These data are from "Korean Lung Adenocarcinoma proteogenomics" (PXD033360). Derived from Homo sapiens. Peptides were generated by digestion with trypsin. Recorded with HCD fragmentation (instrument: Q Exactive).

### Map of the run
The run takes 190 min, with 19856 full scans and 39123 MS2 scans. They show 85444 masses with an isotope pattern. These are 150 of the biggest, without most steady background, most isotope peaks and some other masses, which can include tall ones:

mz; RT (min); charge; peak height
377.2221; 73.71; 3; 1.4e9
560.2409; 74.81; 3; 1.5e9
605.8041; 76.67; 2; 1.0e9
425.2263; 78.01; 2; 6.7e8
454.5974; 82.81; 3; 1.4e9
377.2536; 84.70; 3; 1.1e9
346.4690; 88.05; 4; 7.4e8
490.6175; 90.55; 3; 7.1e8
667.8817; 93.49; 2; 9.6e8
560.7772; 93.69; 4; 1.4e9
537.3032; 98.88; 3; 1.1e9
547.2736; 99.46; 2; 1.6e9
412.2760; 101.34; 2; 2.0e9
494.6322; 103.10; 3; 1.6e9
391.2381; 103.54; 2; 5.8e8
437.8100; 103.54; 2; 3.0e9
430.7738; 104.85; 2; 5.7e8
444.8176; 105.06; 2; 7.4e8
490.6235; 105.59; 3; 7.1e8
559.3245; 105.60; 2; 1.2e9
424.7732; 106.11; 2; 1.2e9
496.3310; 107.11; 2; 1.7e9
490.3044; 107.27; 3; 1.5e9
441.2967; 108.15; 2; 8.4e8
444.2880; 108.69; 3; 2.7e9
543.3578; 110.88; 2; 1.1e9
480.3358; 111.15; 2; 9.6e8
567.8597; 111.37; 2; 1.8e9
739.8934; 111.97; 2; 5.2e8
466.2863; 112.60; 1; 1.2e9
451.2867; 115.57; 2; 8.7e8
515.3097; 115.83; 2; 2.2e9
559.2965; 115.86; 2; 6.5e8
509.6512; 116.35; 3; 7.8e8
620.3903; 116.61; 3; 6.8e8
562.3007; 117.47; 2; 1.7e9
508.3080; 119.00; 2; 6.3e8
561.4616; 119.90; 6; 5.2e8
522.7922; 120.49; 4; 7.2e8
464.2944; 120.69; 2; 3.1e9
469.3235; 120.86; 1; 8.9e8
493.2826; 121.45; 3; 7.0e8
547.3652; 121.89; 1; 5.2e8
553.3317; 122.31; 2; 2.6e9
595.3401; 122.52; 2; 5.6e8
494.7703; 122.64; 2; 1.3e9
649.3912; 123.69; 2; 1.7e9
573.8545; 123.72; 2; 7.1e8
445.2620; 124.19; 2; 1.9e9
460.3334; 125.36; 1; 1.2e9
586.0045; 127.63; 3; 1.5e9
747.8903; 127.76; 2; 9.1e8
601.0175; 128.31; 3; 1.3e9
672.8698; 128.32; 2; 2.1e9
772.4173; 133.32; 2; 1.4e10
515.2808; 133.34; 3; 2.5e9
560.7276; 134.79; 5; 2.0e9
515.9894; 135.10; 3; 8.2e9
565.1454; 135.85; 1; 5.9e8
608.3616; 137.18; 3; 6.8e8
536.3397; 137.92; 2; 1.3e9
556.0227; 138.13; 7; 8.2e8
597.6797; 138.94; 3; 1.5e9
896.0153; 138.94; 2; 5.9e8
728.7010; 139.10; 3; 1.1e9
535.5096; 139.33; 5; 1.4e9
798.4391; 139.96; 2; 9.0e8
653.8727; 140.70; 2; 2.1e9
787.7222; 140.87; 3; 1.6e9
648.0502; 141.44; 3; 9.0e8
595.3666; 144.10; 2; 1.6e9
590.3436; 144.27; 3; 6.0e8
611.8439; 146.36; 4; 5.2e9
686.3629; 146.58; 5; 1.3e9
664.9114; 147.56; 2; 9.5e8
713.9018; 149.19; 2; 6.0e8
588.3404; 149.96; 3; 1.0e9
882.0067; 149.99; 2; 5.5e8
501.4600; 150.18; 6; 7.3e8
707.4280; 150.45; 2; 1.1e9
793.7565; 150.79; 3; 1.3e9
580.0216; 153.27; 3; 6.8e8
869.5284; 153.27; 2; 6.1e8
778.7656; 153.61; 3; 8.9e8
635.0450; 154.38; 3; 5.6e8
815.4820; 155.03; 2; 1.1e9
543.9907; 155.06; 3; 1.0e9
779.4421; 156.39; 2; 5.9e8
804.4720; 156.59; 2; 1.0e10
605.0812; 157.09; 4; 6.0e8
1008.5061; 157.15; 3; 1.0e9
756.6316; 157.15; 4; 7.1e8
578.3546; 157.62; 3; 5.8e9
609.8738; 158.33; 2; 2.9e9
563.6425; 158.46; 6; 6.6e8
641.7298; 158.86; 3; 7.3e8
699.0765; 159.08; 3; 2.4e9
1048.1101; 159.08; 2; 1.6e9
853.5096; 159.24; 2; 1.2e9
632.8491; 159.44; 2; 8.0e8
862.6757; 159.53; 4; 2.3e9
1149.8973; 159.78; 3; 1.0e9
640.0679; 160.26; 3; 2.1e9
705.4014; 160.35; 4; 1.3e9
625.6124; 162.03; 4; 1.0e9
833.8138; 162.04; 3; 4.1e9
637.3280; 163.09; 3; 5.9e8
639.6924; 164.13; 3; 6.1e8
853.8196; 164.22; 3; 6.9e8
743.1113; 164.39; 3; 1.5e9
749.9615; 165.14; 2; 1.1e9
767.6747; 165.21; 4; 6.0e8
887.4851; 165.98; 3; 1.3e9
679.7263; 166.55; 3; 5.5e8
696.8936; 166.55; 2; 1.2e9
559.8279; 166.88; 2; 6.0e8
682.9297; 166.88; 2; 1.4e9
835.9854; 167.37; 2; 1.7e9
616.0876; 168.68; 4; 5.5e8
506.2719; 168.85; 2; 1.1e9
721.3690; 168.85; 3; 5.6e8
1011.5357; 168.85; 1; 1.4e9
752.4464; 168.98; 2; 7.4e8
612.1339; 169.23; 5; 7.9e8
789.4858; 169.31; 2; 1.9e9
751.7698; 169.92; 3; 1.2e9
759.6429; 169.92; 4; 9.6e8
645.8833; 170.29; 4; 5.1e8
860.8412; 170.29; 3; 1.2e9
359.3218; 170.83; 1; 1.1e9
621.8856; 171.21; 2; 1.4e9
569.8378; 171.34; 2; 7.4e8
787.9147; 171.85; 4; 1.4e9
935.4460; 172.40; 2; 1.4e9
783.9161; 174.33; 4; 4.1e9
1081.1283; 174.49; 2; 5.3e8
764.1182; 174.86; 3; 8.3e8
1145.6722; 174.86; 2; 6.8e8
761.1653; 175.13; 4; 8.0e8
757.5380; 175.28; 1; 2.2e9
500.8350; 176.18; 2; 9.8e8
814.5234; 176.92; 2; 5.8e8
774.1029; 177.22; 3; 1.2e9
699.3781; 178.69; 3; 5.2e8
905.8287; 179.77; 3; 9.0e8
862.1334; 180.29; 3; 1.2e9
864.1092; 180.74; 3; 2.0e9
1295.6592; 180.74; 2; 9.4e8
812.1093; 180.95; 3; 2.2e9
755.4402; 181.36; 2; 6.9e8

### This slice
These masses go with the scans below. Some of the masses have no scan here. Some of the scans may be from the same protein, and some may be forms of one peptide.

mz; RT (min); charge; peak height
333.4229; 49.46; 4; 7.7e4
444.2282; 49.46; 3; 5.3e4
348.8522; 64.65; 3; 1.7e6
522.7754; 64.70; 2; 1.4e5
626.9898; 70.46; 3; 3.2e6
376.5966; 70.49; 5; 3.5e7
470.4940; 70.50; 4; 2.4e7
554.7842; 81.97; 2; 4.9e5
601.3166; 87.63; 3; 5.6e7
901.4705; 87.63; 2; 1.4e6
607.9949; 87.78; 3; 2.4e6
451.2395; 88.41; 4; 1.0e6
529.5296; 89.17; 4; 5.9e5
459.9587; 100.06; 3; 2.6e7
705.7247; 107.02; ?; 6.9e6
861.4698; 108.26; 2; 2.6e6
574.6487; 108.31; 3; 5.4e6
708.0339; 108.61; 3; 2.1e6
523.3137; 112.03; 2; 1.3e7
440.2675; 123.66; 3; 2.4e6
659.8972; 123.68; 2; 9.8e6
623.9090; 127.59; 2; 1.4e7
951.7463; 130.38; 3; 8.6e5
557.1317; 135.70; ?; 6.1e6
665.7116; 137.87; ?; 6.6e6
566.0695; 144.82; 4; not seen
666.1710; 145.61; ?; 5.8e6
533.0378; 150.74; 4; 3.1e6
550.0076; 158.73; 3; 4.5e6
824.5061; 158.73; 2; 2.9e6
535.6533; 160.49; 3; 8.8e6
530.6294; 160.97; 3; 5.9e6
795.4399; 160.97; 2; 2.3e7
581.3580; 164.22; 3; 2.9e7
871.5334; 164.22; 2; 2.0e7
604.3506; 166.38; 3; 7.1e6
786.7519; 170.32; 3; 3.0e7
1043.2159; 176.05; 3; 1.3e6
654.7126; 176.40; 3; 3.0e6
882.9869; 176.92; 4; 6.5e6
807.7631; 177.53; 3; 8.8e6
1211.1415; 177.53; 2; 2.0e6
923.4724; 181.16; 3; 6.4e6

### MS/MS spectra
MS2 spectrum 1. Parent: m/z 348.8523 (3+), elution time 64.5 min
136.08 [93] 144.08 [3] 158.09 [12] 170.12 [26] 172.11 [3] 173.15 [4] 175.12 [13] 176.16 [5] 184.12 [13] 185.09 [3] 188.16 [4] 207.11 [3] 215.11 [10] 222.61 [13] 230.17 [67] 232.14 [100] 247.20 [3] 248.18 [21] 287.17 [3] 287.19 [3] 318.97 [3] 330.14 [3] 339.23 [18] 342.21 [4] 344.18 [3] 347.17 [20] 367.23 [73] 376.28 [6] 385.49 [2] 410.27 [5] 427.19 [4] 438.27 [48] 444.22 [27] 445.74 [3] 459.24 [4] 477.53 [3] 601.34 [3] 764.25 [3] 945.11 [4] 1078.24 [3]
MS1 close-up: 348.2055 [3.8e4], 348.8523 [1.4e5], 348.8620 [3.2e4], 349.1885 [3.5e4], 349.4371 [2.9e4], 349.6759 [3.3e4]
Plausible peptides: {"(tmt)-HAYPDGR": "99%"}
Protein: E3 ubiquitin-protein ligase makorin-1 (MKRN1, Q9UHC7) (or a close relative)
Annotated peaks: 232.14 is y2, 136.08 is Imm-Y, 367.23 is b1, 230.17 is cleaved tag, 438.27 is b2, 444.22 is y4, 347.17 is y3, 339.23 is a1, 184.12 is b1^2, 175.12 is y1, 222.61 is y4^2, 158.09 is y1-NH3, 215.11 is y2-NH3, 410.27 is a2, 427.19 is y4-NH3, 330.14 is y3-NH3

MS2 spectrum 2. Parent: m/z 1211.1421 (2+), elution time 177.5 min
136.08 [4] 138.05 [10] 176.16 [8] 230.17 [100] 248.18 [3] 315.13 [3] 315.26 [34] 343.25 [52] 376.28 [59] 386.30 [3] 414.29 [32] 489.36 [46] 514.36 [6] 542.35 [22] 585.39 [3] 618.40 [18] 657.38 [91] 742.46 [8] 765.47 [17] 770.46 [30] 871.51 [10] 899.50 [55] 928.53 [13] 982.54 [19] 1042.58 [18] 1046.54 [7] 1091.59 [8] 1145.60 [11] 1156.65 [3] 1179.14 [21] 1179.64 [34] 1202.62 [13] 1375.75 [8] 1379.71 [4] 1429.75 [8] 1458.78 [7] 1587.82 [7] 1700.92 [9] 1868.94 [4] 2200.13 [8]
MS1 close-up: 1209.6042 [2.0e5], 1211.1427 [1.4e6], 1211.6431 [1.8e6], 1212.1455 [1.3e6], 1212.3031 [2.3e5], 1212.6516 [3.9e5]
Plausible peptides: {"(tmt)-IAQDLEM(ox)YGINYFEIK(tmt)": "99%"}
Protein: Ezrin (EZR, P15311)
Annotated peaks: 230.17 is cleaved tag, 657.38 is b4, 376.28 is y1, 899.50 is b6, 343.25 is b1, 489.36 is y2, 315.26 is a1, 1179.64 is prec-CH4SO^2 13C, 414.29 is b2, 770.46 is b5, 542.35 is b3, 1179.14 is prec-CH4SO^2, 982.54 is b7-CH4SO, 618.40 is y3, 1042.58 is y6, 765.47 is y4, 1202.62 is prec-NH3^2, 928.53 is y5, 1145.60 is b8-CH4SO, 871.51 is a6, 1700.92 is y12-CH4SO, 1375.75 is y9, 1429.75 is b11-CH4SO, 742.46 is a5, 1587.82 is y11-CH4SO, 1046.54 is b7, 1458.78 is y10-CH4SO, 514.36 is a3, 1379.71 is b10, 136.08 is Imm-Y, 315.13 is internal-AQD, 386.30 is a2

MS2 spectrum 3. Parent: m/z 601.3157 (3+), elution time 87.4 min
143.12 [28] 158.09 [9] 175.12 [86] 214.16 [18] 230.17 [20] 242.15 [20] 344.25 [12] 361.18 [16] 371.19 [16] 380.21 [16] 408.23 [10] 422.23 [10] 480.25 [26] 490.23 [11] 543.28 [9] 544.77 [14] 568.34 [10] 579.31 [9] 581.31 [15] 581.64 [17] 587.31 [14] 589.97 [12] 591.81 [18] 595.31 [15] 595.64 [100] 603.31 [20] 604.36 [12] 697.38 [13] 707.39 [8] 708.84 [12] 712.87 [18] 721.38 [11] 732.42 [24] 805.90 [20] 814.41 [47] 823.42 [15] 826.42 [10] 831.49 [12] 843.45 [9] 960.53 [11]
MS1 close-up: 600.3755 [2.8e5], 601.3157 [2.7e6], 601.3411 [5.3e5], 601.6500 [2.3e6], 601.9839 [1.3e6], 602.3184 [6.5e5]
Plausible peptides: {"(tmt)-RAQEEAERLEADR": "99%"}
Protein: Ezrin (EZR, P15311)
Annotated peaks: 595.64 is prec-NH3^3, 175.12 is y1, 814.41 is b12^2, 480.25 is y8^2, 603.31 is y5, 230.17 is cleaved tag, 805.90 is b12-NH3^2, 591.81 is b8-NH3^2, 712.87 is b10-NH3^2, 380.21 is y6^2, 361.18 is y3, 595.31 is prec-H2O^3, 544.77 is y9^2, 697.38 is b4-NH3, 708.84 is y12^2, 721.38 is b10^2, 490.23 is y4, 568.34 is b3-NH3, 422.23 is b5^2, 826.42 is b5-NH3, 158.09 is y1-NH3, 843.45 is b5

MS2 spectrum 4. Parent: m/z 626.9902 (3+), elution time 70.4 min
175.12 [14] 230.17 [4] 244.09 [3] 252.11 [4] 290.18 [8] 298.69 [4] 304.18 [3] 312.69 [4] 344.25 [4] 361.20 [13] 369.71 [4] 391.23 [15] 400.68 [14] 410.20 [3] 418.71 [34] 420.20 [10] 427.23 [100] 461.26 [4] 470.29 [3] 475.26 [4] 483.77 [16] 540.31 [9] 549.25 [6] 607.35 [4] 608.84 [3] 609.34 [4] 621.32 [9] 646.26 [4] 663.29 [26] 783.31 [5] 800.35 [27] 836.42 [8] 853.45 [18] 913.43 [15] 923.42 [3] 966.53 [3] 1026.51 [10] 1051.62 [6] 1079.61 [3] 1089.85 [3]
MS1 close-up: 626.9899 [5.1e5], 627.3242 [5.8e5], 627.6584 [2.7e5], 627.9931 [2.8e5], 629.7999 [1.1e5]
Plausible peptides: {"(tmt)-RTHNDIIHNENMR": "99%"}
Protein: Ezrin (EZR, P15311)
Annotated peaks: 427.23 is b5^2, 418.71 is b5-NH3^2, 800.35 is y6, 663.29 is y5, 853.45 is b5, 483.77 is b6^2, 913.43 is y7, 175.12 is y1, 400.68 is y6^2, 361.20 is b4-NH3^2, 420.20 is y3, 1026.51 is y8, 540.31 is b7^2, 621.32 is prec-NH3^3, 836.42 is b5-NH3, 1051.62 is a7, 549.25 is y4, 783.31 is y6-NH3, 252.11 is internal-HN, 607.35 is b3-NH3, 646.26 is y5-NH3, 475.26 is b6-NH3^2, 609.34 is b8^2 13C, 369.71 is b4^2, 312.69 is b3^2, 230.17 is cleaved tag, 304.18 is b3-NH3^2, 966.53 is b6, 1079.61 is b7, 608.84 is b8^2, 244.09 is internal-NE, 470.29 is b2-NH3

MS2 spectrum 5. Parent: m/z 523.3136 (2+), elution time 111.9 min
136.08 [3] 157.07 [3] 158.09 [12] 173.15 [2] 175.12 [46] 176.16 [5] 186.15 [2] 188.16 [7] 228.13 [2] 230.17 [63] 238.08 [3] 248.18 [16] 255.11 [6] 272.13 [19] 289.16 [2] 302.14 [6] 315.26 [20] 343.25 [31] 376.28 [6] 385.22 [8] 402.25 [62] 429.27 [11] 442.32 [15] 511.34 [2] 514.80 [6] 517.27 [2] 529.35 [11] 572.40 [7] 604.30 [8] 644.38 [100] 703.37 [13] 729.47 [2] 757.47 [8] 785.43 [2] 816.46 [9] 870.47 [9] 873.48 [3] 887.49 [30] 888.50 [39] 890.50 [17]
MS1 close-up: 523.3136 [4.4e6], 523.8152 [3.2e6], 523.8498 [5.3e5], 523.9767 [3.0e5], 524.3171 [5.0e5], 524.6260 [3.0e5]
Plausible peptides: {"(tmt)-LVSDINR": "99%"}
Protein: Spectrin beta chain, erythrocytic (SPTB, P11277)
Annotated peaks: 644.38 is b4, 230.17 is cleaved tag, 402.25 is y3, 175.12 is y1, 343.25 is b1, 315.26 is a1, 272.13 is y2-NH3, 442.32 is b2, 703.37 is y6, 158.09 is y1-NH3, 529.35 is b3, 757.47 is b5, 385.22 is y3-NH3, 604.30 is y5, 514.80 is prec-NH3^2, 302.14 is internal-VSD, 289.16 is y2, 511.34 is b3-H2O, 729.47 is a5, 517.27 is y4, 228.13 is internal-IN

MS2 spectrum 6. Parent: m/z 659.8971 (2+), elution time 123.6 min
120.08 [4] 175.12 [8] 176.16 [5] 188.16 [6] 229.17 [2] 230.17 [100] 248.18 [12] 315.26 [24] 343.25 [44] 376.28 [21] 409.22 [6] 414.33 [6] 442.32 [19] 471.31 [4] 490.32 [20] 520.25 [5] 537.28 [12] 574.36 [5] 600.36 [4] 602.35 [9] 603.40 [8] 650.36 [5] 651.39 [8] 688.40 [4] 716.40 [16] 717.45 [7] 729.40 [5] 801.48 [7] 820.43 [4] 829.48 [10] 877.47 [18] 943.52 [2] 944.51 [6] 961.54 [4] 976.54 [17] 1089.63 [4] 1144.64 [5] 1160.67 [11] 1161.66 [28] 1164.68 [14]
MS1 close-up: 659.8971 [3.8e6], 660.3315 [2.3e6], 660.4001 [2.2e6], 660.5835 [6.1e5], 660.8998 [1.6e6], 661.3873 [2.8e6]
Plausible peptides: {"(tmt)-LVC(cam)NINK(tmt)": "99%"}
Protein: Alpha-(1,6)-fucosyltransferase (FUT8, Q9BYC5)
Annotated peaks: 230.17 is cleaved tag, 343.25 is b1, 315.26 is a1, 376.28 is y1, 490.32 is y2, 442.32 is b2, 877.47 is y5, 976.54 is y6, 716.40 is b4, 829.48 is b5, 602.35 is b3, 651.39 is prec-NH3^2, 603.40 is y3, 717.45 is y4, 801.48 is a5, 414.33 is a2, 574.36 is a3, 688.40 is a4, 943.52 is b6

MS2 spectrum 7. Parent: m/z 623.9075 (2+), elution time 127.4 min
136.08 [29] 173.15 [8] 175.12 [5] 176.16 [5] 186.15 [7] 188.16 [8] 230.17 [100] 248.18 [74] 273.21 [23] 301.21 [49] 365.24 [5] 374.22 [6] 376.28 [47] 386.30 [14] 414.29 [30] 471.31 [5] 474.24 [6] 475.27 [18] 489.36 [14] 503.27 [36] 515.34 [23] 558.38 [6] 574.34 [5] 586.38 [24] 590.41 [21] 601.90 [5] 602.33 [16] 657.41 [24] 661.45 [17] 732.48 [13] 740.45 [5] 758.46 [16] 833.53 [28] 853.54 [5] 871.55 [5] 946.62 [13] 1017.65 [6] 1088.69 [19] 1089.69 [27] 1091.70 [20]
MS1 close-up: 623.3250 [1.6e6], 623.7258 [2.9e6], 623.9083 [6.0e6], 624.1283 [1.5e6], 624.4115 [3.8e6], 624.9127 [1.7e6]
Plausible peptides: {"(tmt)-AITAATLK(tmt)": "99%"}
Protein: Spectrin beta chain, erythrocytic (SPTB, P11277)
Annotated peaks: 230.17 is cleaved tag, 301.21 is b1, 376.28 is y1, 414.29 is b2, 833.53 is y6, 586.38 is b4, 657.41 is b5, 273.21 is a1, 515.34 is b3, 590.41 is y3, 661.45 is y4, 758.46 is b6, 489.36 is y2, 386.30 is a2, 732.48 is y5, 946.62 is y7, 558.38 is a4, 871.55 is b7, 853.54 is b7-H2O, 740.45 is b6-H2O

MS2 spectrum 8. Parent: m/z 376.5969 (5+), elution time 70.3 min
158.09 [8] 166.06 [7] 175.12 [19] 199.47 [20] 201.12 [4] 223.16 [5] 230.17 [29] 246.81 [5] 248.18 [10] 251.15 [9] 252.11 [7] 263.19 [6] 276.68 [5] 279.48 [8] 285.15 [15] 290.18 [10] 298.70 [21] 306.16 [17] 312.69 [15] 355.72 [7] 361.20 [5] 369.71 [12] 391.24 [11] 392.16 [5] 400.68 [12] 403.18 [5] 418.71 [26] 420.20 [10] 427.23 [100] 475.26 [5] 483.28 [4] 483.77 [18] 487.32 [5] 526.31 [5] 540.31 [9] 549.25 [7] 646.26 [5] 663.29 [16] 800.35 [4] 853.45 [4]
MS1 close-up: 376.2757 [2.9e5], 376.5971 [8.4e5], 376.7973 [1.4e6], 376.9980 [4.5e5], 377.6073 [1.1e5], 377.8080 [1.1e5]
Same neutral mass as scan 4, in a different charge state and at about the same time. The peaks in common include scan 4's b6^2, b7^2, y1, y3, y4, y5, y6 and y6^2.
Plausible peptides: {"(tmt)-RTHNDIIHNENMR": "99%"}
Protein: Ezrin (EZR, P15311)
Annotated peaks: 427.23 is b5^2, 230.17 is cleaved tag, 418.71 is b5-NH3^2, 175.12 is y1, 483.77 is b6^2, 306.16 is y2, 663.29 is y5, 312.69 is b3^2, 285.15 is b5^3, 400.68 is y6^2, 369.71 is b4^2, 420.20 is y3, 540.31 is b7^2, 251.15 is internal-IH, 158.09 is y1-NH3, 252.11 is internal-HN, 549.25 is y4, 475.26 is b6-NH3^2, 646.26 is y5-NH3, 361.20 is b4-NH3^2, 403.18 is y3-NH3, 392.16 is y6-NH3^2, 487.32 is b2, 246.81 is b4^3, 223.16 is internal-IH-CO, 853.45 is b5, 800.35 is y6

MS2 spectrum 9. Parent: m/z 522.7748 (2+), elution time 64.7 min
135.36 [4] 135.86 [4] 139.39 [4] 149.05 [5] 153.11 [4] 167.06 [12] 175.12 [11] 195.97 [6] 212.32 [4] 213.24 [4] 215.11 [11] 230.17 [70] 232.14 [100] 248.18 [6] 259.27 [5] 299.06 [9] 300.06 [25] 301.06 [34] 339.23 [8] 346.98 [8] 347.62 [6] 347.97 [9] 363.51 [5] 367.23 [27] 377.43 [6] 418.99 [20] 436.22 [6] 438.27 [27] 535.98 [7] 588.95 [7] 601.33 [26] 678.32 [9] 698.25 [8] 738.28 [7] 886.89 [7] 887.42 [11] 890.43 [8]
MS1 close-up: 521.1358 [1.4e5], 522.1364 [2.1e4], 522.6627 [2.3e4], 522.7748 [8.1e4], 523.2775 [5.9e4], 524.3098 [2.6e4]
The same neutral mass as scan 1, at another charge and at about the same time. Recurring here: that scan's b1, b2, y1 and y2.
Plausible peptides: {"(tmt)-HAYPDGR": "95%"}
Protein: E3 ubiquitin-protein ligase makorin-1 (MKRN1, Q9UHC7) (or a close relative)
Annotated peaks: 232.14 is y2, 230.17 is cleaved tag, 367.23 is b1, 438.27 is b2, 601.33 is b3, 215.11 is y2-NH3, 175.12 is y1, 678.32 is y6, 339.23 is a1

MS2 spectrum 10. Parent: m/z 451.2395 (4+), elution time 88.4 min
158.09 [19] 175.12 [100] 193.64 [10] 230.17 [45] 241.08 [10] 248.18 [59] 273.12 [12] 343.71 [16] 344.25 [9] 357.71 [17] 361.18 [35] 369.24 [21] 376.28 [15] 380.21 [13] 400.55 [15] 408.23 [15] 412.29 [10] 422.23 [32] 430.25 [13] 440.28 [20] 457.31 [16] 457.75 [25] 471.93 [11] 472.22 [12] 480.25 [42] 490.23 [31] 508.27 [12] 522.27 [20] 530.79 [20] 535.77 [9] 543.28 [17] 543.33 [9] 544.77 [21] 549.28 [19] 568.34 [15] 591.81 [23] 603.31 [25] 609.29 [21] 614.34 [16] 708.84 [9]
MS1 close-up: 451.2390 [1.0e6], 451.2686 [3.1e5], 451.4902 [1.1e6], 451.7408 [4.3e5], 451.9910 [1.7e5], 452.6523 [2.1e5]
The same neutral mass as scan 3, at another charge. Recurring here: scan 3's y1, y3, y4, y5, y6^2, y8^2, y9^2 and y12^2.
Plausible peptides: {"(tmt)-RAQEEAERLEADR": "99%"}
Protein: Ezrin (EZR, P15311)
Annotated peaks: 175.12 is y1, 230.17 is cleaved tag, 480.25 is y8^2, 361.18 is y3, 422.23 is b5^2, 490.23 is y4, 457.75 is b6^2, 603.31 is y5, 591.81 is b8-NH3^2, 544.77 is y9^2, 609.29 is y10^2, 440.28 is b2-NH3, 522.27 is b7^2, 158.09 is y1-NH3, 357.71 is b4^2, 543.28 is b12^3, 457.31 is b2, 568.34 is b3-NH3, 400.55 is b8^3, 380.21 is y6^2, 472.22 is y4-H2O, 273.12 is y2-NH3, 193.64 is b1^2, 708.84 is y12^2, 535.77 is y9-H2O^2

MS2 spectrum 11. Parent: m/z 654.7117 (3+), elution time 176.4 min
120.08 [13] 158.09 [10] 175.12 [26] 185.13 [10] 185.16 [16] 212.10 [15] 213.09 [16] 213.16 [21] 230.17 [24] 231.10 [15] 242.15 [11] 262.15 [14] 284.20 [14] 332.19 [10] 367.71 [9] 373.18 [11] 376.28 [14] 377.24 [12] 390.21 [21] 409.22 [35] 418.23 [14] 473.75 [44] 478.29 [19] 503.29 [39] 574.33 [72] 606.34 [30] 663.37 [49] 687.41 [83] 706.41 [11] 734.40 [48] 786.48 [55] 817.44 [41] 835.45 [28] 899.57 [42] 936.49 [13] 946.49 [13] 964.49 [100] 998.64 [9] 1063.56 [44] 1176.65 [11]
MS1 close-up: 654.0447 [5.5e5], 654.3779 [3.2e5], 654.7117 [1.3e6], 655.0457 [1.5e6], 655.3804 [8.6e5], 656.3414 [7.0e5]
Plausible peptides: {"(tmt)-FTQGATEVLVLALQSR": "99%"}
Protein: Actin filament-associated protein 1-like 1 (AFAP1L1, Q8TED9)
Annotated peaks: 964.49 is b7, 687.41 is y6, 574.33 is y5, 786.48 is y7, 663.37 is b4, 734.40 is b5, 1063.56 is b8, 899.57 is y8, 817.44 is b6-H2O, 503.29 is y4, 606.34 is b3, 835.45 is b6, 175.12 is y1, 230.17 is cleaved tag, 390.21 is y3, 213.16 is internal-VL, 478.29 is b2, 185.16 is internal-VL-CO, 213.09 is internal-TE-H2O, 231.10 is internal-TE, 262.15 is y2, 284.20 is internal-VLA, 936.49 is a7, 946.49 is b7-H2O, 120.08 is Imm-F, 377.24 is b1, 1176.65 is b9, 706.41 is a5, 242.15 is internal-LQ, 373.18 is y3-NH3, 158.09 is y1-NH3, 185.13 is internal-LA, 998.64 is y9

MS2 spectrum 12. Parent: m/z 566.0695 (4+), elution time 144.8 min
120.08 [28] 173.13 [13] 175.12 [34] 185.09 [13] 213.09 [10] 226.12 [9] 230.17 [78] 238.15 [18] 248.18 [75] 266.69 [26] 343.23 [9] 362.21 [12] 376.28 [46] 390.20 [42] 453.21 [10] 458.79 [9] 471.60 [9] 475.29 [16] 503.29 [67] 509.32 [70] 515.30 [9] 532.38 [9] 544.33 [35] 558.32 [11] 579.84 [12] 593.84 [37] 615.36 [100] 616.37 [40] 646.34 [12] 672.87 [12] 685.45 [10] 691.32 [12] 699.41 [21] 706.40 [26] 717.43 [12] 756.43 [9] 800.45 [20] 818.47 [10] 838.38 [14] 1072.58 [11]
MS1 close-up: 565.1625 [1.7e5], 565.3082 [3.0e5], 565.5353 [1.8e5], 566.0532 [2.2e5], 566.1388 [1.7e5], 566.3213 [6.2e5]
Plausible peptides: {"(tmt)-C(cam)ILTTVDPDTGVIDRK(tmt)": "99%"}
Protein: Mitochondrial amidoxime reducing component 2 (MTARC2, Q969Z3)
Annotated peaks: 615.36 is y9^2, 230.17 is cleaved tag, 509.32 is y7^2, 503.29 is b2, 376.28 is y1, 390.20 is b1, 616.37 is b3, 266.69 is y2^2, 699.41 is b4-H2O, 800.45 is b5-H2O, 475.29 is a2, 185.09 is internal-DP-CO, 672.87 is y10^2, 362.21 is a1, 558.32 is y8-NH3^2, 818.47 is b5, 213.09 is internal-DP, 458.79 is y6^2, 532.38 is y2

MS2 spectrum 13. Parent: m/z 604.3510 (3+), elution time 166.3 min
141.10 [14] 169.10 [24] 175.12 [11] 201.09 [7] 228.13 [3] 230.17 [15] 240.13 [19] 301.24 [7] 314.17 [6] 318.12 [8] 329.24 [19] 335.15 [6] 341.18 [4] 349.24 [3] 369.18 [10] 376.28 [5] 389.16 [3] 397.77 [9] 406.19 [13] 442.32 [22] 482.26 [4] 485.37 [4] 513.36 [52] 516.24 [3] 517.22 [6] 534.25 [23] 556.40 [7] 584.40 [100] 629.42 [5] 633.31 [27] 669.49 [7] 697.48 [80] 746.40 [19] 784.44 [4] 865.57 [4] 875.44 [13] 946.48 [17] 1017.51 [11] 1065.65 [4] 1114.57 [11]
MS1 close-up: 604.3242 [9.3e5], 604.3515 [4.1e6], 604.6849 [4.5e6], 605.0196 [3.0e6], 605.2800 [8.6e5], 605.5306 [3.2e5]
Plausible peptides: {"(tmt)-VLAALPAAELVQAC(cam)R": "99%"}
Protein: F-box only protein 2 (FBXO2, Q9UK22)
Annotated peaks: 584.40 is b4, 697.48 is b5, 513.36 is b3, 633.31 is y5, 169.10 is internal-PA, 534.25 is y4, 442.32 is b2, 746.40 is y6, 329.24 is b1, 240.13 is internal-PAA, 946.48 is y8, 230.17 is cleaved tag, 141.10 is internal-PA-CO, 875.44 is y7, 406.19 is y3, 175.12 is y1, 1017.51 is y9, 1114.57 is y10, 369.18 is internal-PAAE, 318.12 is y2-NH3, 201.09 is internal-AE, 556.40 is a4, 669.49 is a5, 301.24 is a1, 517.22 is y4-NH3, 335.15 is y2, 314.17 is internal-AEL, 865.57 is b7, 1065.65 is b9, 482.26 is internal-PAAEL, 485.37 is a3, 228.13 is internal-VQ, 516.24 is y4-H2O, 389.16 is y3-NH3

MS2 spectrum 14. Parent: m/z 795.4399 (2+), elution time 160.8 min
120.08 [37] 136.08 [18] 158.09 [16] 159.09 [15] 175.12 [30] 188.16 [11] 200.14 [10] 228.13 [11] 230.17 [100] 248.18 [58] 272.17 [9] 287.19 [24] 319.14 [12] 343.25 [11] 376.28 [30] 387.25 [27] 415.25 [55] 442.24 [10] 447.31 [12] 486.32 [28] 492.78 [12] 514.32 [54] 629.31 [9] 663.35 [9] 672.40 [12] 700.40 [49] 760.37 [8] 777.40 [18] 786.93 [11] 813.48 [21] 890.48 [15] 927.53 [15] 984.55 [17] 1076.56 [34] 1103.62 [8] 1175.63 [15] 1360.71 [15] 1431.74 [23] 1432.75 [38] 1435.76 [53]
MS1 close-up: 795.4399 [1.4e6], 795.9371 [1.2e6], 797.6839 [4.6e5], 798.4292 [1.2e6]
Plausible peptides: {"(tmt)-GQVWINGFNLGR": "99%"}
Protein: Beta-galactosidase-1-like protein (GLB1L, Q6UWU2) (or a close relative)
Annotated peaks: 230.17 is cleaved tag, 415.25 is b2, 514.32 is b3, 700.40 is b4, 120.08 is Imm-F, 1076.56 is y9, 175.12 is y1, 486.32 is a3, 387.25 is a2, 287.19 is b1, 813.48 is b5, 777.40 is y7, 984.55 is b7, 158.09 is y1-NH3, 890.48 is y8, 1175.63 is y10, 927.53 is b6, 159.09 is Imm-W, 672.40 is a4, 319.14 is internal-NGF, 228.13 is internal-QV, 786.93 is prec-NH3^2, 442.24 is y4-NH3, 200.14 is internal-QV-CO, 663.35 is y6, 760.37 is y7-NH3

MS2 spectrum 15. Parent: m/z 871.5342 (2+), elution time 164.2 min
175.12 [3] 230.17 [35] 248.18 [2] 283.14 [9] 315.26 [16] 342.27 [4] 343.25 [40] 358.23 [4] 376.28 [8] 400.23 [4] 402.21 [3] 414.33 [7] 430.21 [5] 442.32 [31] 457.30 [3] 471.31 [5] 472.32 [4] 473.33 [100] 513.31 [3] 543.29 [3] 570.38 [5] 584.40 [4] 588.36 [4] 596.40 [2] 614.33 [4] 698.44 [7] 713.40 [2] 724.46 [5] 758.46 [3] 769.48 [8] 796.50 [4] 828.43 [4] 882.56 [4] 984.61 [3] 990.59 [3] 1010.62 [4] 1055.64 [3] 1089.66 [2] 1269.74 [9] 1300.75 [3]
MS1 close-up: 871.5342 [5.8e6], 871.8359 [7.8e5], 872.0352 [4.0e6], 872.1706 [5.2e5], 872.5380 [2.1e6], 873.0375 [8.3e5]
Plausible peptides: {"(tmt)-IVPGQFLAVDPK(tmt)": "99%"}
Protein: Splicing factor 3B subunit 3 (SF3B3, Q15393)
Annotated peaks: 473.33 is y2, 343.25 is b1, 230.17 is cleaved tag, 442.32 is b2, 315.26 is a1, 283.14 is internal-PGQ, 1269.74 is b10, 376.28 is y1, 414.33 is a2, 724.46 is b5, 430.21 is internal-PGQF, 588.36 is y3, 614.33 is internal-PGQFLA, 1300.75 is y10, 984.61 is b7, 1055.64 is b8, 543.29 is internal-PGQFL, 758.46 is y5, 596.40 is b4

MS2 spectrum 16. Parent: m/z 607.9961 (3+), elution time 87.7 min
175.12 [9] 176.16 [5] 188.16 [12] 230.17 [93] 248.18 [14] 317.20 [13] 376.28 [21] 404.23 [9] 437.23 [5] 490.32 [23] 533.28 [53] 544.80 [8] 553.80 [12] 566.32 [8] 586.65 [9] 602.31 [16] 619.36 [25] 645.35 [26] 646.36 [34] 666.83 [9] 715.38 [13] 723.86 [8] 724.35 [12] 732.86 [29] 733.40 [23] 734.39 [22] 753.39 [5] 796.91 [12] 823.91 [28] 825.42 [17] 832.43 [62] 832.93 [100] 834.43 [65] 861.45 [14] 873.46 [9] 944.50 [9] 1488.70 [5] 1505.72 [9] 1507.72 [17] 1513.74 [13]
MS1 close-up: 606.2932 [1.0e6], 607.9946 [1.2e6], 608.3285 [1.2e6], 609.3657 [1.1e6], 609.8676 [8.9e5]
Plausible peptides: {"(tmt)-SSELSQARDENK(tmt)": "99%"}
Protein: Ezrin (EZR, P15311)
Annotated peaks: 230.17 is cleaved tag, 533.28 is b3, 646.36 is b4, 645.35 is y9^2, 619.36 is y3, 490.32 is y2, 733.40 is b5, 734.39 is y4, 376.28 is y1, 602.31 is b9^2, 861.45 is b6, 715.38 is b5-H2O, 317.20 is b1, 666.83 is b10^2, 873.46 is y5-NH3, 404.23 is b2, 944.50 is y6-NH3, 544.80 is b8^2, 723.86 is b11^2, 753.39 is y11^2, 437.23 is y5-NH3^2

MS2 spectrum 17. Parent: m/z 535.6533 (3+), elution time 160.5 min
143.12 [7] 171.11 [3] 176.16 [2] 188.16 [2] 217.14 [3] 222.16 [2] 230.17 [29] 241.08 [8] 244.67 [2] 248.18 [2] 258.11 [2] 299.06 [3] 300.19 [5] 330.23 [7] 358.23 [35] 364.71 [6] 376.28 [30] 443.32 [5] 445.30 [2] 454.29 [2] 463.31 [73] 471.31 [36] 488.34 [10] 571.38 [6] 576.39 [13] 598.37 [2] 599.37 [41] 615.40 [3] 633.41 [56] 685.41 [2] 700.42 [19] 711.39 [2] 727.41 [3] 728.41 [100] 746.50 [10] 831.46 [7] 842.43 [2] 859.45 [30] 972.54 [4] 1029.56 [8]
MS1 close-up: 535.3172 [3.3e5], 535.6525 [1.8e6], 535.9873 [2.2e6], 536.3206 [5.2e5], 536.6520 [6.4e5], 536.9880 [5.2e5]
Plausible peptides: {"(tmt)-QLQEMLGLSK(tmt)": "99%"}
Protein: Protein transport protein Sec23A (SEC23A, Q15436)
Annotated peaks: 728.41 is b4, 463.31 is y2, 633.41 is y4, 599.37 is b3, 471.31 is b2, 358.23 is b1, 376.28 is y1, 859.45 is b5, 230.17 is cleaved tag, 700.42 is a4, 576.39 is y3, 746.50 is y5, 1029.56 is b7, 143.12 is internal-LG-CO, 831.46 is a5, 330.23 is a1, 571.38 is a3, 443.32 is a2, 972.54 is b6, 171.11 is internal-LG, 615.40 is y4-H2O, 445.30 is y2-H2O, 711.39 is b4-NH3, 258.11 is internal-QE, 842.43 is b5-NH3, 454.29 is b2-NH3

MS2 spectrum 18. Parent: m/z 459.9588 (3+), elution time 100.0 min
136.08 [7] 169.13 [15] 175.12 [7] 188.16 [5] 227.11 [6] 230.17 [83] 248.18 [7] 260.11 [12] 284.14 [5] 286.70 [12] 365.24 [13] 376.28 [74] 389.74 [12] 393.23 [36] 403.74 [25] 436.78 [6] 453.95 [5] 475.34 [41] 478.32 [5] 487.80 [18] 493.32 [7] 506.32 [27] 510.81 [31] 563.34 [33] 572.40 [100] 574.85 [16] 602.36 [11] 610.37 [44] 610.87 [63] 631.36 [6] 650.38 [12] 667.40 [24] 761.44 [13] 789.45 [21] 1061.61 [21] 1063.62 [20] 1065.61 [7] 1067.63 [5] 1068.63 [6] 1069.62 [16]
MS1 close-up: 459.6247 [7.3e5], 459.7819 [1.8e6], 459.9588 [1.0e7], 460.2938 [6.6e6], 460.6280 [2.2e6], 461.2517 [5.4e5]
Plausible peptides: {"(tmt)-YLGSRPVK(tmt)": "99%"}
Protein: Splicing factor 3B subunit 3 (SF3B3, Q15393)
Annotated peaks: 572.40 is y3, 230.17 is cleaved tag, 376.28 is y1, 475.34 is y2, 393.23 is b1, 563.34 is b3, 506.32 is b2, 403.74 is b5^2, 789.45 is b5-NH3, 365.24 is a1, 650.38 is b4, 286.70 is y3^2, 136.08 is Imm-Y, 493.32 is y7^2, 436.78 is y6^2, 453.95 is prec-H2O^3, 478.32 is a2

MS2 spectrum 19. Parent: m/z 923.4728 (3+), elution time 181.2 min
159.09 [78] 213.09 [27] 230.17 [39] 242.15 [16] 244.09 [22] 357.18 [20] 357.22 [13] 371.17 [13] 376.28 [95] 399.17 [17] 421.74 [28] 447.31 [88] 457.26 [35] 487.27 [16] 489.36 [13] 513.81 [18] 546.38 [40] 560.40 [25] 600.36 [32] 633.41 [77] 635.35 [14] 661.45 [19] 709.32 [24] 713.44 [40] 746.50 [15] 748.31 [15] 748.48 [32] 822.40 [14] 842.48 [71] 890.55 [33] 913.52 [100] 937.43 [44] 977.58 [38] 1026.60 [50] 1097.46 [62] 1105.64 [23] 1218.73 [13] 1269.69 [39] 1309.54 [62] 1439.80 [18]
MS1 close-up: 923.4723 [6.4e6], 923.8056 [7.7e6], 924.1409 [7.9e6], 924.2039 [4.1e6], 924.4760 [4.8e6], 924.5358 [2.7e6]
Plausible peptides: {"(tmt)-FC(cam)GDLDC(cam)PDWVLAEISTLAK(tmt)": "99%"}
Protein: COMM domain-containing protein 4 (COMMD4, Q9H0A8)
Annotated peaks: 376.28 is y1, 447.31 is y2, 159.09 is Imm-W, 1309.54 is b9, 1097.46 is b7, 937.43 is b6, 230.17 is cleaved tag, 748.48 is y5, 560.40 is y3, 709.32 is b4, 661.45 is y4, 399.17 is internal-PDW, 822.40 is b5
Probable second peptide in the scan: (tmt)-EQLLEALQDLGLLQSGSISGLK(tmt) (3+), giving 487.27 is b2, 489.36 is y2, 546.38 is y3, 600.36 is b3, 633.41 is y4, 713.44 is b4, 746.50 is y5, 842.48 is b5, 890.55 is y7, 913.52 is b6, 977.58 is y8, 1026.60 is b7, 1105.64 is y9, 1218.73 is y10, 1269.69 is b9, 1439.80 is b11

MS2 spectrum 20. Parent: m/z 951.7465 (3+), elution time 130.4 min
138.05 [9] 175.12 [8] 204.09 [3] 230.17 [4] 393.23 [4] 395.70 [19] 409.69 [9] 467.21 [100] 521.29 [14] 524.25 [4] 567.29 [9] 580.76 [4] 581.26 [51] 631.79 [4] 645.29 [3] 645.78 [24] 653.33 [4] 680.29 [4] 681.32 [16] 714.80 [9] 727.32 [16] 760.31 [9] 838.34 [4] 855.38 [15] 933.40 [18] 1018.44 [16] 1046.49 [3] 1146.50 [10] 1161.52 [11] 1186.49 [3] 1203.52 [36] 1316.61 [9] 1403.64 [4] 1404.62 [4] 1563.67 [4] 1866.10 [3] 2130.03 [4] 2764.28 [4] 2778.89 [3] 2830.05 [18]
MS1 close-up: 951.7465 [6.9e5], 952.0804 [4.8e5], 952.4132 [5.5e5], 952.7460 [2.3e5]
Plausible peptides: {"(tmt)-YQC(cam)HDIDEC(cam)SLGQYQC(cam)SSFAR": "99%"}
Protein: Nephronectin (NPNT, Q6UXI9)
Annotated peaks: 467.21 is b5^2, 581.26 is b7^2, 1203.52 is y10, 645.78 is b8^2, 933.40 is b5, 681.32 is b3, 1018.44 is y8, 727.32 is y6, 855.38 is y7, 521.29 is b2, 1161.52 is b7, 1146.50 is y9, 760.31 is b10-H2O^2, 567.29 is y5, 1316.61 is y11, 409.69 is b4^2, 175.12 is y1, 653.33 is a3, 838.34 is y7-NH3, 230.17 is cleaved tag, 393.23 is b1, 1403.64 is y12, 1563.67 is y13, 1186.49 is y10-NH3, 1046.49 is b6

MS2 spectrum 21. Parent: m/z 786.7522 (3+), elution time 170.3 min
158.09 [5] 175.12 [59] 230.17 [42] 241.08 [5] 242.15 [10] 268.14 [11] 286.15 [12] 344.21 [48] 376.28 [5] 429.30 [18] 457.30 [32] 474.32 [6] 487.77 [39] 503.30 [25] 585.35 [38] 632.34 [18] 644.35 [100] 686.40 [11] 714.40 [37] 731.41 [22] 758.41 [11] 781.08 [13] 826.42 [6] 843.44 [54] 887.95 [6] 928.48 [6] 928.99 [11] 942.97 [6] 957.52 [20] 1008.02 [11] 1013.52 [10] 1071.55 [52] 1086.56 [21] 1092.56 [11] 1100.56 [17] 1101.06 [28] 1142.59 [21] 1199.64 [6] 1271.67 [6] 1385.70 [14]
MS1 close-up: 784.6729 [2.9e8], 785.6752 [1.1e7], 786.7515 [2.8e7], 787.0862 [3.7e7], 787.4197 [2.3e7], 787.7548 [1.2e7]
Plausible peptides: {"(tmt)-NLQEEIDALESRVESIQR": "99%"}
Protein: Prefoldin subunit 4 (PFDN4, Q9NQP4)
Annotated peaks: 644.35 is y11^2, 175.12 is y1, 843.44 is b5, 1071.55 is b7, 344.21 is b1, 230.17 is cleaved tag, 487.77 is y8^2, 585.35 is b3, 714.40 is b4, 457.30 is b2, 503.30 is y4, 731.41 is y6, 1086.56 is y9-NH3, 1142.59 is b8, 957.52 is y8-NH3, 632.34 is y5, 429.30 is a2, 1385.70 is y12-NH3, 781.08 is prec-NH3^3, 286.15 is y2-NH3, 1008.02 is y17^2, 758.41 is y13^2, 928.99 is b14^2 13C, 686.40 is a4, 242.15 is internal-LQ, 1199.64 is y10-NH3, 826.42 is b5-NH3, 942.97 is y16-NH3^2, 928.48 is b14^2, 158.09 is y1-NH3

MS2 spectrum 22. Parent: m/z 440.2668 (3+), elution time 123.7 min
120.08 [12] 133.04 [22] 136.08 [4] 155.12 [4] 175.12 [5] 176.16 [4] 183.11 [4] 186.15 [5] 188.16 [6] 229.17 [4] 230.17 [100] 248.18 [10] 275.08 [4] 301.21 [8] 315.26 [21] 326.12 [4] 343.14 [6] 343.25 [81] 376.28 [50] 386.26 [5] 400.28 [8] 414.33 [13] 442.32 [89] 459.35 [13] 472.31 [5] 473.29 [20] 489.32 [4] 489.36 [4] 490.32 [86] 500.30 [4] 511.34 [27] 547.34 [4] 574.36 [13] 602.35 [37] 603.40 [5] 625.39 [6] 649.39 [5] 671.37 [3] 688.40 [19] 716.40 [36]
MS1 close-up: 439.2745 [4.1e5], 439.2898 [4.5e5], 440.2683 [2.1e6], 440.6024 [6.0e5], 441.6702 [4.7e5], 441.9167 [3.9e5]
The same neutral mass as scan 6, at another charge and at about the same time. Recurring here: scan 6's b1, b2, b3, b4, y1, y2 and y3.
Plausible peptides: {"(tmt)-LVC(cam)NINK(tmt)": "99%"}
Protein: Alpha-(1,6)-fucosyltransferase (FUT8, Q9BYC5)
Annotated peaks: 230.17 is cleaved tag, 442.32 is b2, 490.32 is y2, 343.25 is b1, 376.28 is y1, 602.35 is b3, 716.40 is b4, 133.04 is Imm-C(cam), 315.26 is a1, 473.29 is y2-NH3, 688.40 is a4, 574.36 is a3, 414.33 is a2, 472.31 is y2-H2O, 603.40 is y3, 275.08 is internal-C(cam)N

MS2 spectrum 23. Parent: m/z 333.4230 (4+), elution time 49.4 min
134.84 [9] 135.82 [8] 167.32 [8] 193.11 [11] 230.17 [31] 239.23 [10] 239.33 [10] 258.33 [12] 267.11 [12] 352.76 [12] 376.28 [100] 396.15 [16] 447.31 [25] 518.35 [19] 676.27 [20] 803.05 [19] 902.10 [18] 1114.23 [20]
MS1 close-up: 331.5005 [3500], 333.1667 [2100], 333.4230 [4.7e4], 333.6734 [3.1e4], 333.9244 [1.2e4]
Plausible peptides: {"(ac)-THEEHHAAK(tmt)": "99%"}
Protein: ATP-dependent 6-phosphofructokinase, muscle type (PFKM, P08237)
Annotated peaks: 376.28 is y1, 230.17 is cleaved tag, 447.31 is y2, 676.27 is b5, 518.35 is y3, 396.15 is internal-HEE, 267.11 is internal-HE

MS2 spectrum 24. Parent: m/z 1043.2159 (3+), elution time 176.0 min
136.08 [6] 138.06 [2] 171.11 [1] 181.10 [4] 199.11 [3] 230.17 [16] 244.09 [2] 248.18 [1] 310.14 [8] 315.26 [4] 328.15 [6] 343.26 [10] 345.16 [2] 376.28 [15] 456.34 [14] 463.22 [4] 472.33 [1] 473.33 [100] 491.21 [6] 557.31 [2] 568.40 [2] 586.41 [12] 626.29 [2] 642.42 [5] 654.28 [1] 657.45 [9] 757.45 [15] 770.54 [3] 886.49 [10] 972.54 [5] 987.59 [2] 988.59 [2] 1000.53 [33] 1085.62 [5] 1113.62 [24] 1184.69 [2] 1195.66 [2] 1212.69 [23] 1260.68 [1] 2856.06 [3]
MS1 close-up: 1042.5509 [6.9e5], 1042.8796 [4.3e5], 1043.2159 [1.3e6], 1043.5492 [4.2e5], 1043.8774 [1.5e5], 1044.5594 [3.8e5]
Plausible peptides: {"(tmt)-IIWDENIVPTEYYSGEGC(cam)LALPK(tmt) selected as M+2": "99%"}
Protein: RNA helicase aquarius (AQR, O60306)
Annotated peaks: 473.33 is y2, 1000.53 is b6, 1113.62 is b7, 1212.69 is b8, 230.17 is cleaved tag, 376.28 is y1, 757.45 is b4, 456.34 is b2, 586.41 is y3, 343.26 is b1, 886.49 is b5, 657.45 is y4, 310.14 is internal-PTE-H2O, 328.15 is internal-PTE, 491.21 is internal-PTEY, 136.08 is Imm-Y, 1085.62 is a7, 972.54 is a6, 642.42 is b3, 181.10 is internal-PT-H2O, 315.26 is a1, 199.11 is internal-PT, 770.54 is y5, 988.59 is y7 13C, 987.59 is y7, 1195.66 is b8-NH3, 244.09 is internal-EN, 345.16 is internal-C(cam)LA, 1184.69 is a8, 568.40 is y3-H2O, 171.11 is internal-PT-CO, 654.28 is internal-PTEYY, 1260.68 is y10

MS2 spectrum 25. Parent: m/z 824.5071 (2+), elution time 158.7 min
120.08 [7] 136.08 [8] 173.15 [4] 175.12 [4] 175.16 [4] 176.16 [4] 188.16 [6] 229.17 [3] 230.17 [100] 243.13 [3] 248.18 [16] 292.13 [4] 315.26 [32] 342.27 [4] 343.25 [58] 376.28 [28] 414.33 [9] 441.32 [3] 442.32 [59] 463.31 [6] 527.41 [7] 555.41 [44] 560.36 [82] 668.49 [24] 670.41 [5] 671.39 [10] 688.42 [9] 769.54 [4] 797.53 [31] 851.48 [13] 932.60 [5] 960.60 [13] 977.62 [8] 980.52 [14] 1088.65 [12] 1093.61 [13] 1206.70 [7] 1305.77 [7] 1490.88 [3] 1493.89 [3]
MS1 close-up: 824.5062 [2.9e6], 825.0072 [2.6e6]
Plausible peptides: {"(tmt)-IVILEYQPSK(tmt)": "99%"}
Protein: Splicing factor 3B subunit 3 (SF3B3, Q15393)
Annotated peaks: 230.17 is cleaved tag, 560.36 is y3, 442.32 is b2, 343.25 is b1, 555.41 is b3, 315.26 is a1, 797.53 is b5, 376.28 is y1, 668.49 is b4, 980.52 is y6, 960.60 is b6, 851.48 is y5, 1093.61 is y7, 1088.65 is b7, 671.39 is y4-NH3, 414.33 is a2, 688.42 is y4, 136.08 is Imm-Y, 1305.77 is y9, 1206.70 is y8, 527.41 is a3, 463.31 is y2, 932.60 is a6, 670.41 is y4-H2O, 769.54 is a5, 292.13 is internal-YQ, 243.13 is internal-LE

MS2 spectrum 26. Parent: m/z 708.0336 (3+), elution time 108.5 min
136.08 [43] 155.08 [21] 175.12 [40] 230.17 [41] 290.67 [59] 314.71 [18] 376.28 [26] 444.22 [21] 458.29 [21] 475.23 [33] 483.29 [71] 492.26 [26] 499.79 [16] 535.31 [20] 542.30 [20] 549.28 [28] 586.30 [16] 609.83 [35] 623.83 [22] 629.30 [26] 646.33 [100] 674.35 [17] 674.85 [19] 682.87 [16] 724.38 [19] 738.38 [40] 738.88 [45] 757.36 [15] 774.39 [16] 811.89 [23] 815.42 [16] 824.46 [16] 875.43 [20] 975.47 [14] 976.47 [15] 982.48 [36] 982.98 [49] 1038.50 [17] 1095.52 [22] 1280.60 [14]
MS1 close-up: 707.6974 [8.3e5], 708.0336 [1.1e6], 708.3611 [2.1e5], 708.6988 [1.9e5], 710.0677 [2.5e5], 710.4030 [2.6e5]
Plausible peptides: {"(tmt)-MMVNNYRPLQPLM(ox)NR": "70%"}
Protein: Carbonic anhydrase 5A, mitochondrial (CA5A, P35218), if the peptide is right
Annotated peaks: 646.33 is y5, 738.88 is b10^2, 136.08 is Imm-Y, 230.17 is cleaved tag, 175.12 is y1, 982.48 is b6, 549.28 is y4, 629.30 is y5-NH3, 492.26 is b2, 674.85 is b9^2, 774.39 is y6, 757.36 is y6-NH3

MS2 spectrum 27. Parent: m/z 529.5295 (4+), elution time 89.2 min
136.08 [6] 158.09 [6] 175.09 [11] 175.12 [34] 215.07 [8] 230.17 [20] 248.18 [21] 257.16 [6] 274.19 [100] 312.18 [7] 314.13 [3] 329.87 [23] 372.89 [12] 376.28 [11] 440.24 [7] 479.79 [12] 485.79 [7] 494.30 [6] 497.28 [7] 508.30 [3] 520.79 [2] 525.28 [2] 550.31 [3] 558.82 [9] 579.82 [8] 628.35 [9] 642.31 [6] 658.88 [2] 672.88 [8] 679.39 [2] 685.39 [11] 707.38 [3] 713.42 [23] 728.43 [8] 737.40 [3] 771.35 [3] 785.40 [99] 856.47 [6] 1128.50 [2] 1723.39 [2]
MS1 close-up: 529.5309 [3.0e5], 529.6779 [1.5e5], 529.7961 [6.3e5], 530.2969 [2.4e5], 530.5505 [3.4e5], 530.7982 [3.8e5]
Plausible peptides: {"(tmt)-RK(tmt)EDEVEEW(ox)QHR": "90%"}
Protein: Ezrin (EZR, P15311)
Annotated peaks: 175.12 is y1, 329.87 is b4^3, 230.17 is cleaved tag, 372.89 is b5^3, 558.82 is b5^2, 672.88 is b7^2, 440.24 is y3, 312.18 is y2, 485.79 is b4-NH3^2, 494.30 is b4^2, 158.09 is y1-NH3, 642.31 is y4, 550.31 is b5-NH3^2, 737.40 is b8^2, 771.35 is y5, 525.28 is prec-NH3^4, 1128.50 is y8

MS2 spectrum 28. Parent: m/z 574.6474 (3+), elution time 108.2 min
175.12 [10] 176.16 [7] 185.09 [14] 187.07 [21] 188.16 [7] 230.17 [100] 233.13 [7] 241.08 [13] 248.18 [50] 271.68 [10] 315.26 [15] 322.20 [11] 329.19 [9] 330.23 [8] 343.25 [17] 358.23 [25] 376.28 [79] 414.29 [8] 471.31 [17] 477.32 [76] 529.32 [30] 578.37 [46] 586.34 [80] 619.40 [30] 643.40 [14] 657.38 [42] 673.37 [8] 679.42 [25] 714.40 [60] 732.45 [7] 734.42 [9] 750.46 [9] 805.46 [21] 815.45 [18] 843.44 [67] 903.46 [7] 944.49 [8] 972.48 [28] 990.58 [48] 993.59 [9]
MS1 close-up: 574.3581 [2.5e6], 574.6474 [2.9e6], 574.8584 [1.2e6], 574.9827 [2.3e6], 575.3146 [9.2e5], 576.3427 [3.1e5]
Plausible peptides: {"(tmt)-QLDAGEEATTTK(tmt)": "99%"}
Protein: Prolyl 4-hydroxylase subunit alpha-2 (P4HA2, O15460)
Annotated peaks: 230.17 is cleaved tag, 586.34 is b3, 376.28 is y1, 477.32 is y2, 843.44 is b6, 714.40 is b5, 578.37 is y3, 657.38 is b4, 972.48 is b7, 358.23 is b1, 679.42 is y4, 187.07 is internal-DA, 815.45 is a6, 471.31 is b2, 750.46 is y5, 944.49 is a7, 330.23 is a1, 732.45 is y5-H2O
Probable second peptide in the scan: (tmt)-IADGSVK(tmt) (2+), giving 414.29 is b2, 529.32 is b3, 619.40 is y4, 673.37 is b5, 734.42 is y5, 805.46 is y6

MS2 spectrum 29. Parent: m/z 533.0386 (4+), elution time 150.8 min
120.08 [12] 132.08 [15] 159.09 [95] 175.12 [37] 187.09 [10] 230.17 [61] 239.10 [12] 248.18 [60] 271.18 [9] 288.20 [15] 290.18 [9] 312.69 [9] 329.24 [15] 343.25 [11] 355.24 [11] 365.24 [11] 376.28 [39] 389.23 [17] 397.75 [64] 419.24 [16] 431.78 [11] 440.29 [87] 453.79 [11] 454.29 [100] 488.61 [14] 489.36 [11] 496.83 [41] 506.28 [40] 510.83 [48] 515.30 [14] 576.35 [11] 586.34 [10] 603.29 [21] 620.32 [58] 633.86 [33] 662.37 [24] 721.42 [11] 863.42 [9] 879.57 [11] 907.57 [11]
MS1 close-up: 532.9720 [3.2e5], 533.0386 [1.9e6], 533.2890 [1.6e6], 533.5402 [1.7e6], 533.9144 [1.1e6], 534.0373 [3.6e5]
Plausible peptides: {"(tmt)-RTHLGLIMDGWNSMIR": "99%"}
Protein: Phosphatidylinositol-3-phosphatase SAC1 (SACM1L, Q9NTJ5)
Annotated peaks: 454.29 is b6^2, 159.09 is Imm-W, 397.75 is b5^2, 230.17 is cleaved tag, 620.32 is y5, 510.83 is b7^2, 506.28 is y4, 175.12 is y1, 633.86 is b9^2, 662.37 is b10^2, 603.29 is y5-NH3, 389.23 is b5-NH3^2, 419.24 is y3, 288.20 is y2, 576.35 is b8^2, 879.57 is a6, 907.57 is b6, 312.69 is b3^2, 271.18 is y2-NH3, 863.42 is y7

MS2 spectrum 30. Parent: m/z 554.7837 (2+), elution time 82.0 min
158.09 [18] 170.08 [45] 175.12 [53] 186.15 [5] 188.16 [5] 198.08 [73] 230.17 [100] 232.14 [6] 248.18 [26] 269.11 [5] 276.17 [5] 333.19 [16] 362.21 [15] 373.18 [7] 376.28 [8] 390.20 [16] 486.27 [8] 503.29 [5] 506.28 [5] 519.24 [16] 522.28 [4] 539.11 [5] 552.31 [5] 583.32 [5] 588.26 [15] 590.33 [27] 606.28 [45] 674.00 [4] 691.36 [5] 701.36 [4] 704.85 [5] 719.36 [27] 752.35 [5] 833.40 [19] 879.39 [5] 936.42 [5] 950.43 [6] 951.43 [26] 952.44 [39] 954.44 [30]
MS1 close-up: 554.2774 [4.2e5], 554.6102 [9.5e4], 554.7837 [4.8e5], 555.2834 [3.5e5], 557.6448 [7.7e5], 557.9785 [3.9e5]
Plausible peptides: {"(tmt)-C(cam)ESLNTR": "99%"}
Protein: Kinesin-like protein KIF11 (KIF11, P52732)
Annotated peaks: 230.17 is cleaved tag, 175.12 is y1, 606.28 is b3, 719.36 is b4, 590.33 is y5, 833.40 is b5, 158.09 is y1-NH3, 519.24 is b2, 390.20 is b1, 362.21 is a1, 588.26 is b3-H2O, 486.27 is y4-NH3, 373.18 is y3-NH3, 503.29 is y4, 691.36 is a4, 276.17 is y2

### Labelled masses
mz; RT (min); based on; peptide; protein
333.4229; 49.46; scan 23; (ac)-THEEHHAAK(tmt); PFKM
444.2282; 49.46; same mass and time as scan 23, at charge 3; (ac)-THEEHHAAK(tmt); PFKM
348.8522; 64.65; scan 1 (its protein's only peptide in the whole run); (tmt)-HAYPDGR; MKRN1 (or a close relative) (rests on one peptide)
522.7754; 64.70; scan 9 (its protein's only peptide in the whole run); (tmt)-HAYPDGR; MKRN1 (or a close relative) (rests on one peptide)
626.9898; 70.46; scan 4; (tmt)-RTHNDIIHNENMR; EZR
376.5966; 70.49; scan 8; (tmt)-RTHNDIIHNENMR; EZR
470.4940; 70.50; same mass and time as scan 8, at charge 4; (tmt)-RTHNDIIHNENMR; EZR
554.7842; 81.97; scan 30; (tmt)-C(cam)ESLNTR; KIF11
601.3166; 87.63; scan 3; (tmt)-RAQEEAERLEADR; EZR
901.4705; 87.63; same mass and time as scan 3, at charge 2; (tmt)-RAQEEAERLEADR; EZR
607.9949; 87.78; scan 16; (tmt)-SSELSQARDENK(tmt); EZR
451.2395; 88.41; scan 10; (tmt)-RAQEEAERLEADR; EZR
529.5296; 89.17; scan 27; (tmt)-RK(tmt)EDEVEEW(ox)QHR; EZR
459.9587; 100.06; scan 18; (tmt)-YLGSRPVK(tmt); SF3B3
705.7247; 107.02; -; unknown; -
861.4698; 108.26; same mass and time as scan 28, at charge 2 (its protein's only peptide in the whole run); (tmt)-QLDAGEEATTTK(tmt); P4HA2 (rests on one peptide)
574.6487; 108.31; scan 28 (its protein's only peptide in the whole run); (tmt)-QLDAGEEATTTK(tmt); P4HA2 (rests on one peptide)
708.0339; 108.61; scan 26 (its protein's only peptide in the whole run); (tmt)-MMVNNYRPLQPLM(ox)NR (uncertain); CA5A, if the peptide is right (rests on one peptide)
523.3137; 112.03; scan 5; (tmt)-LVSDINR; SPTB
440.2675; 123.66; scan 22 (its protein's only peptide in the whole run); (tmt)-LVC(cam)NINK(tmt); FUT8 (rests on one peptide)
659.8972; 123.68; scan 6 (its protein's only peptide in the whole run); (tmt)-LVC(cam)NINK(tmt); FUT8 (rests on one peptide)
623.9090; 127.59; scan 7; (tmt)-AITAATLK(tmt); SPTB
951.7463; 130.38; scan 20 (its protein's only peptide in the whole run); (tmt)-YQC(cam)HDIDEC(cam)SLGQYQC(cam)SSFAR; NPNT (rests on one peptide)
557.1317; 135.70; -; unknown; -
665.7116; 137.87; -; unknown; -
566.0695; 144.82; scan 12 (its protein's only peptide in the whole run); (tmt)-C(cam)ILTTVDPDTGVIDRK(tmt); MTARC2 (rests on one peptide)
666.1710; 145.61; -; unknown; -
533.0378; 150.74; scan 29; (tmt)-RTHLGLIMDGWNSMIR; SACM1L
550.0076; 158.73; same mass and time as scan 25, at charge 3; (tmt)-IVILEYQPSK(tmt); SF3B3
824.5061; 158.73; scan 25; (tmt)-IVILEYQPSK(tmt); SF3B3
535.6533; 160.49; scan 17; (tmt)-QLQEMLGLSK(tmt); SEC23A
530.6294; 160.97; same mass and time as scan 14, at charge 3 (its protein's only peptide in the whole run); (tmt)-GQVWINGFNLGR; GLB1L (or a close relative) (rests on one peptide)
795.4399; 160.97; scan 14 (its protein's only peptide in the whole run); (tmt)-GQVWINGFNLGR; GLB1L (or a close relative) (rests on one peptide)
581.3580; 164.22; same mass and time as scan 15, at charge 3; (tmt)-IVPGQFLAVDPK(tmt); SF3B3
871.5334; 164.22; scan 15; (tmt)-IVPGQFLAVDPK(tmt); SF3B3
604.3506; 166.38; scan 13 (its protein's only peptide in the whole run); (tmt)-VLAALPAAELVQAC(cam)R; FBXO2 (rests on one peptide)
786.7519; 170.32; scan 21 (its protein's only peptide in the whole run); (tmt)-NLQEEIDALESRVESIQR; PFDN4 (rests on one peptide)
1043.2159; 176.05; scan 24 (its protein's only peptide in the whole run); (tmt)-IIWDENIVPTEYYSGEGC(cam)LALPK(tmt) selected as M+2; AQR (rests on one peptide)
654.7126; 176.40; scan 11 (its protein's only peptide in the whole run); (tmt)-FTQGATEVLVLALQSR; AFAP1L1 (rests on one peptide)
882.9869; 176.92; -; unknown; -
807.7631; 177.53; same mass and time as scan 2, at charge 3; (tmt)-IAQDLEM(ox)YGINYFEIK(tmt); EZR
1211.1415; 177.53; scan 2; (tmt)-IAQDLEM(ox)YGINYFEIK(tmt); EZR
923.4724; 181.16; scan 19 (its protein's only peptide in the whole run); (tmt)-FC(cam)GDLDC(cam)PDWVLAEISTLAK(tmt); COMMD4 (rests on one peptide)

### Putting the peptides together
- Scans 2, 3, 4, 8, 10, 16 and 27: 5 peptides of Ezrin (EZR, P15311). These scans cover residues 194-209, 381-393, 437-448 and 535-559 of its 586 residues.
- Scans 5 and 7: 2 peptides of Spectrin beta chain, erythrocytic (SPTB, P11277). These scans cover residues 388-394 and 586-593 of its 2137 residues.
- Scans 15, 18 and 25: 3 peptides of Splicing factor 3B subunit 3 (SF3B3, Q15393). These scans cover residues 87-96, 115-126 and 693-700 of its 1217 residues.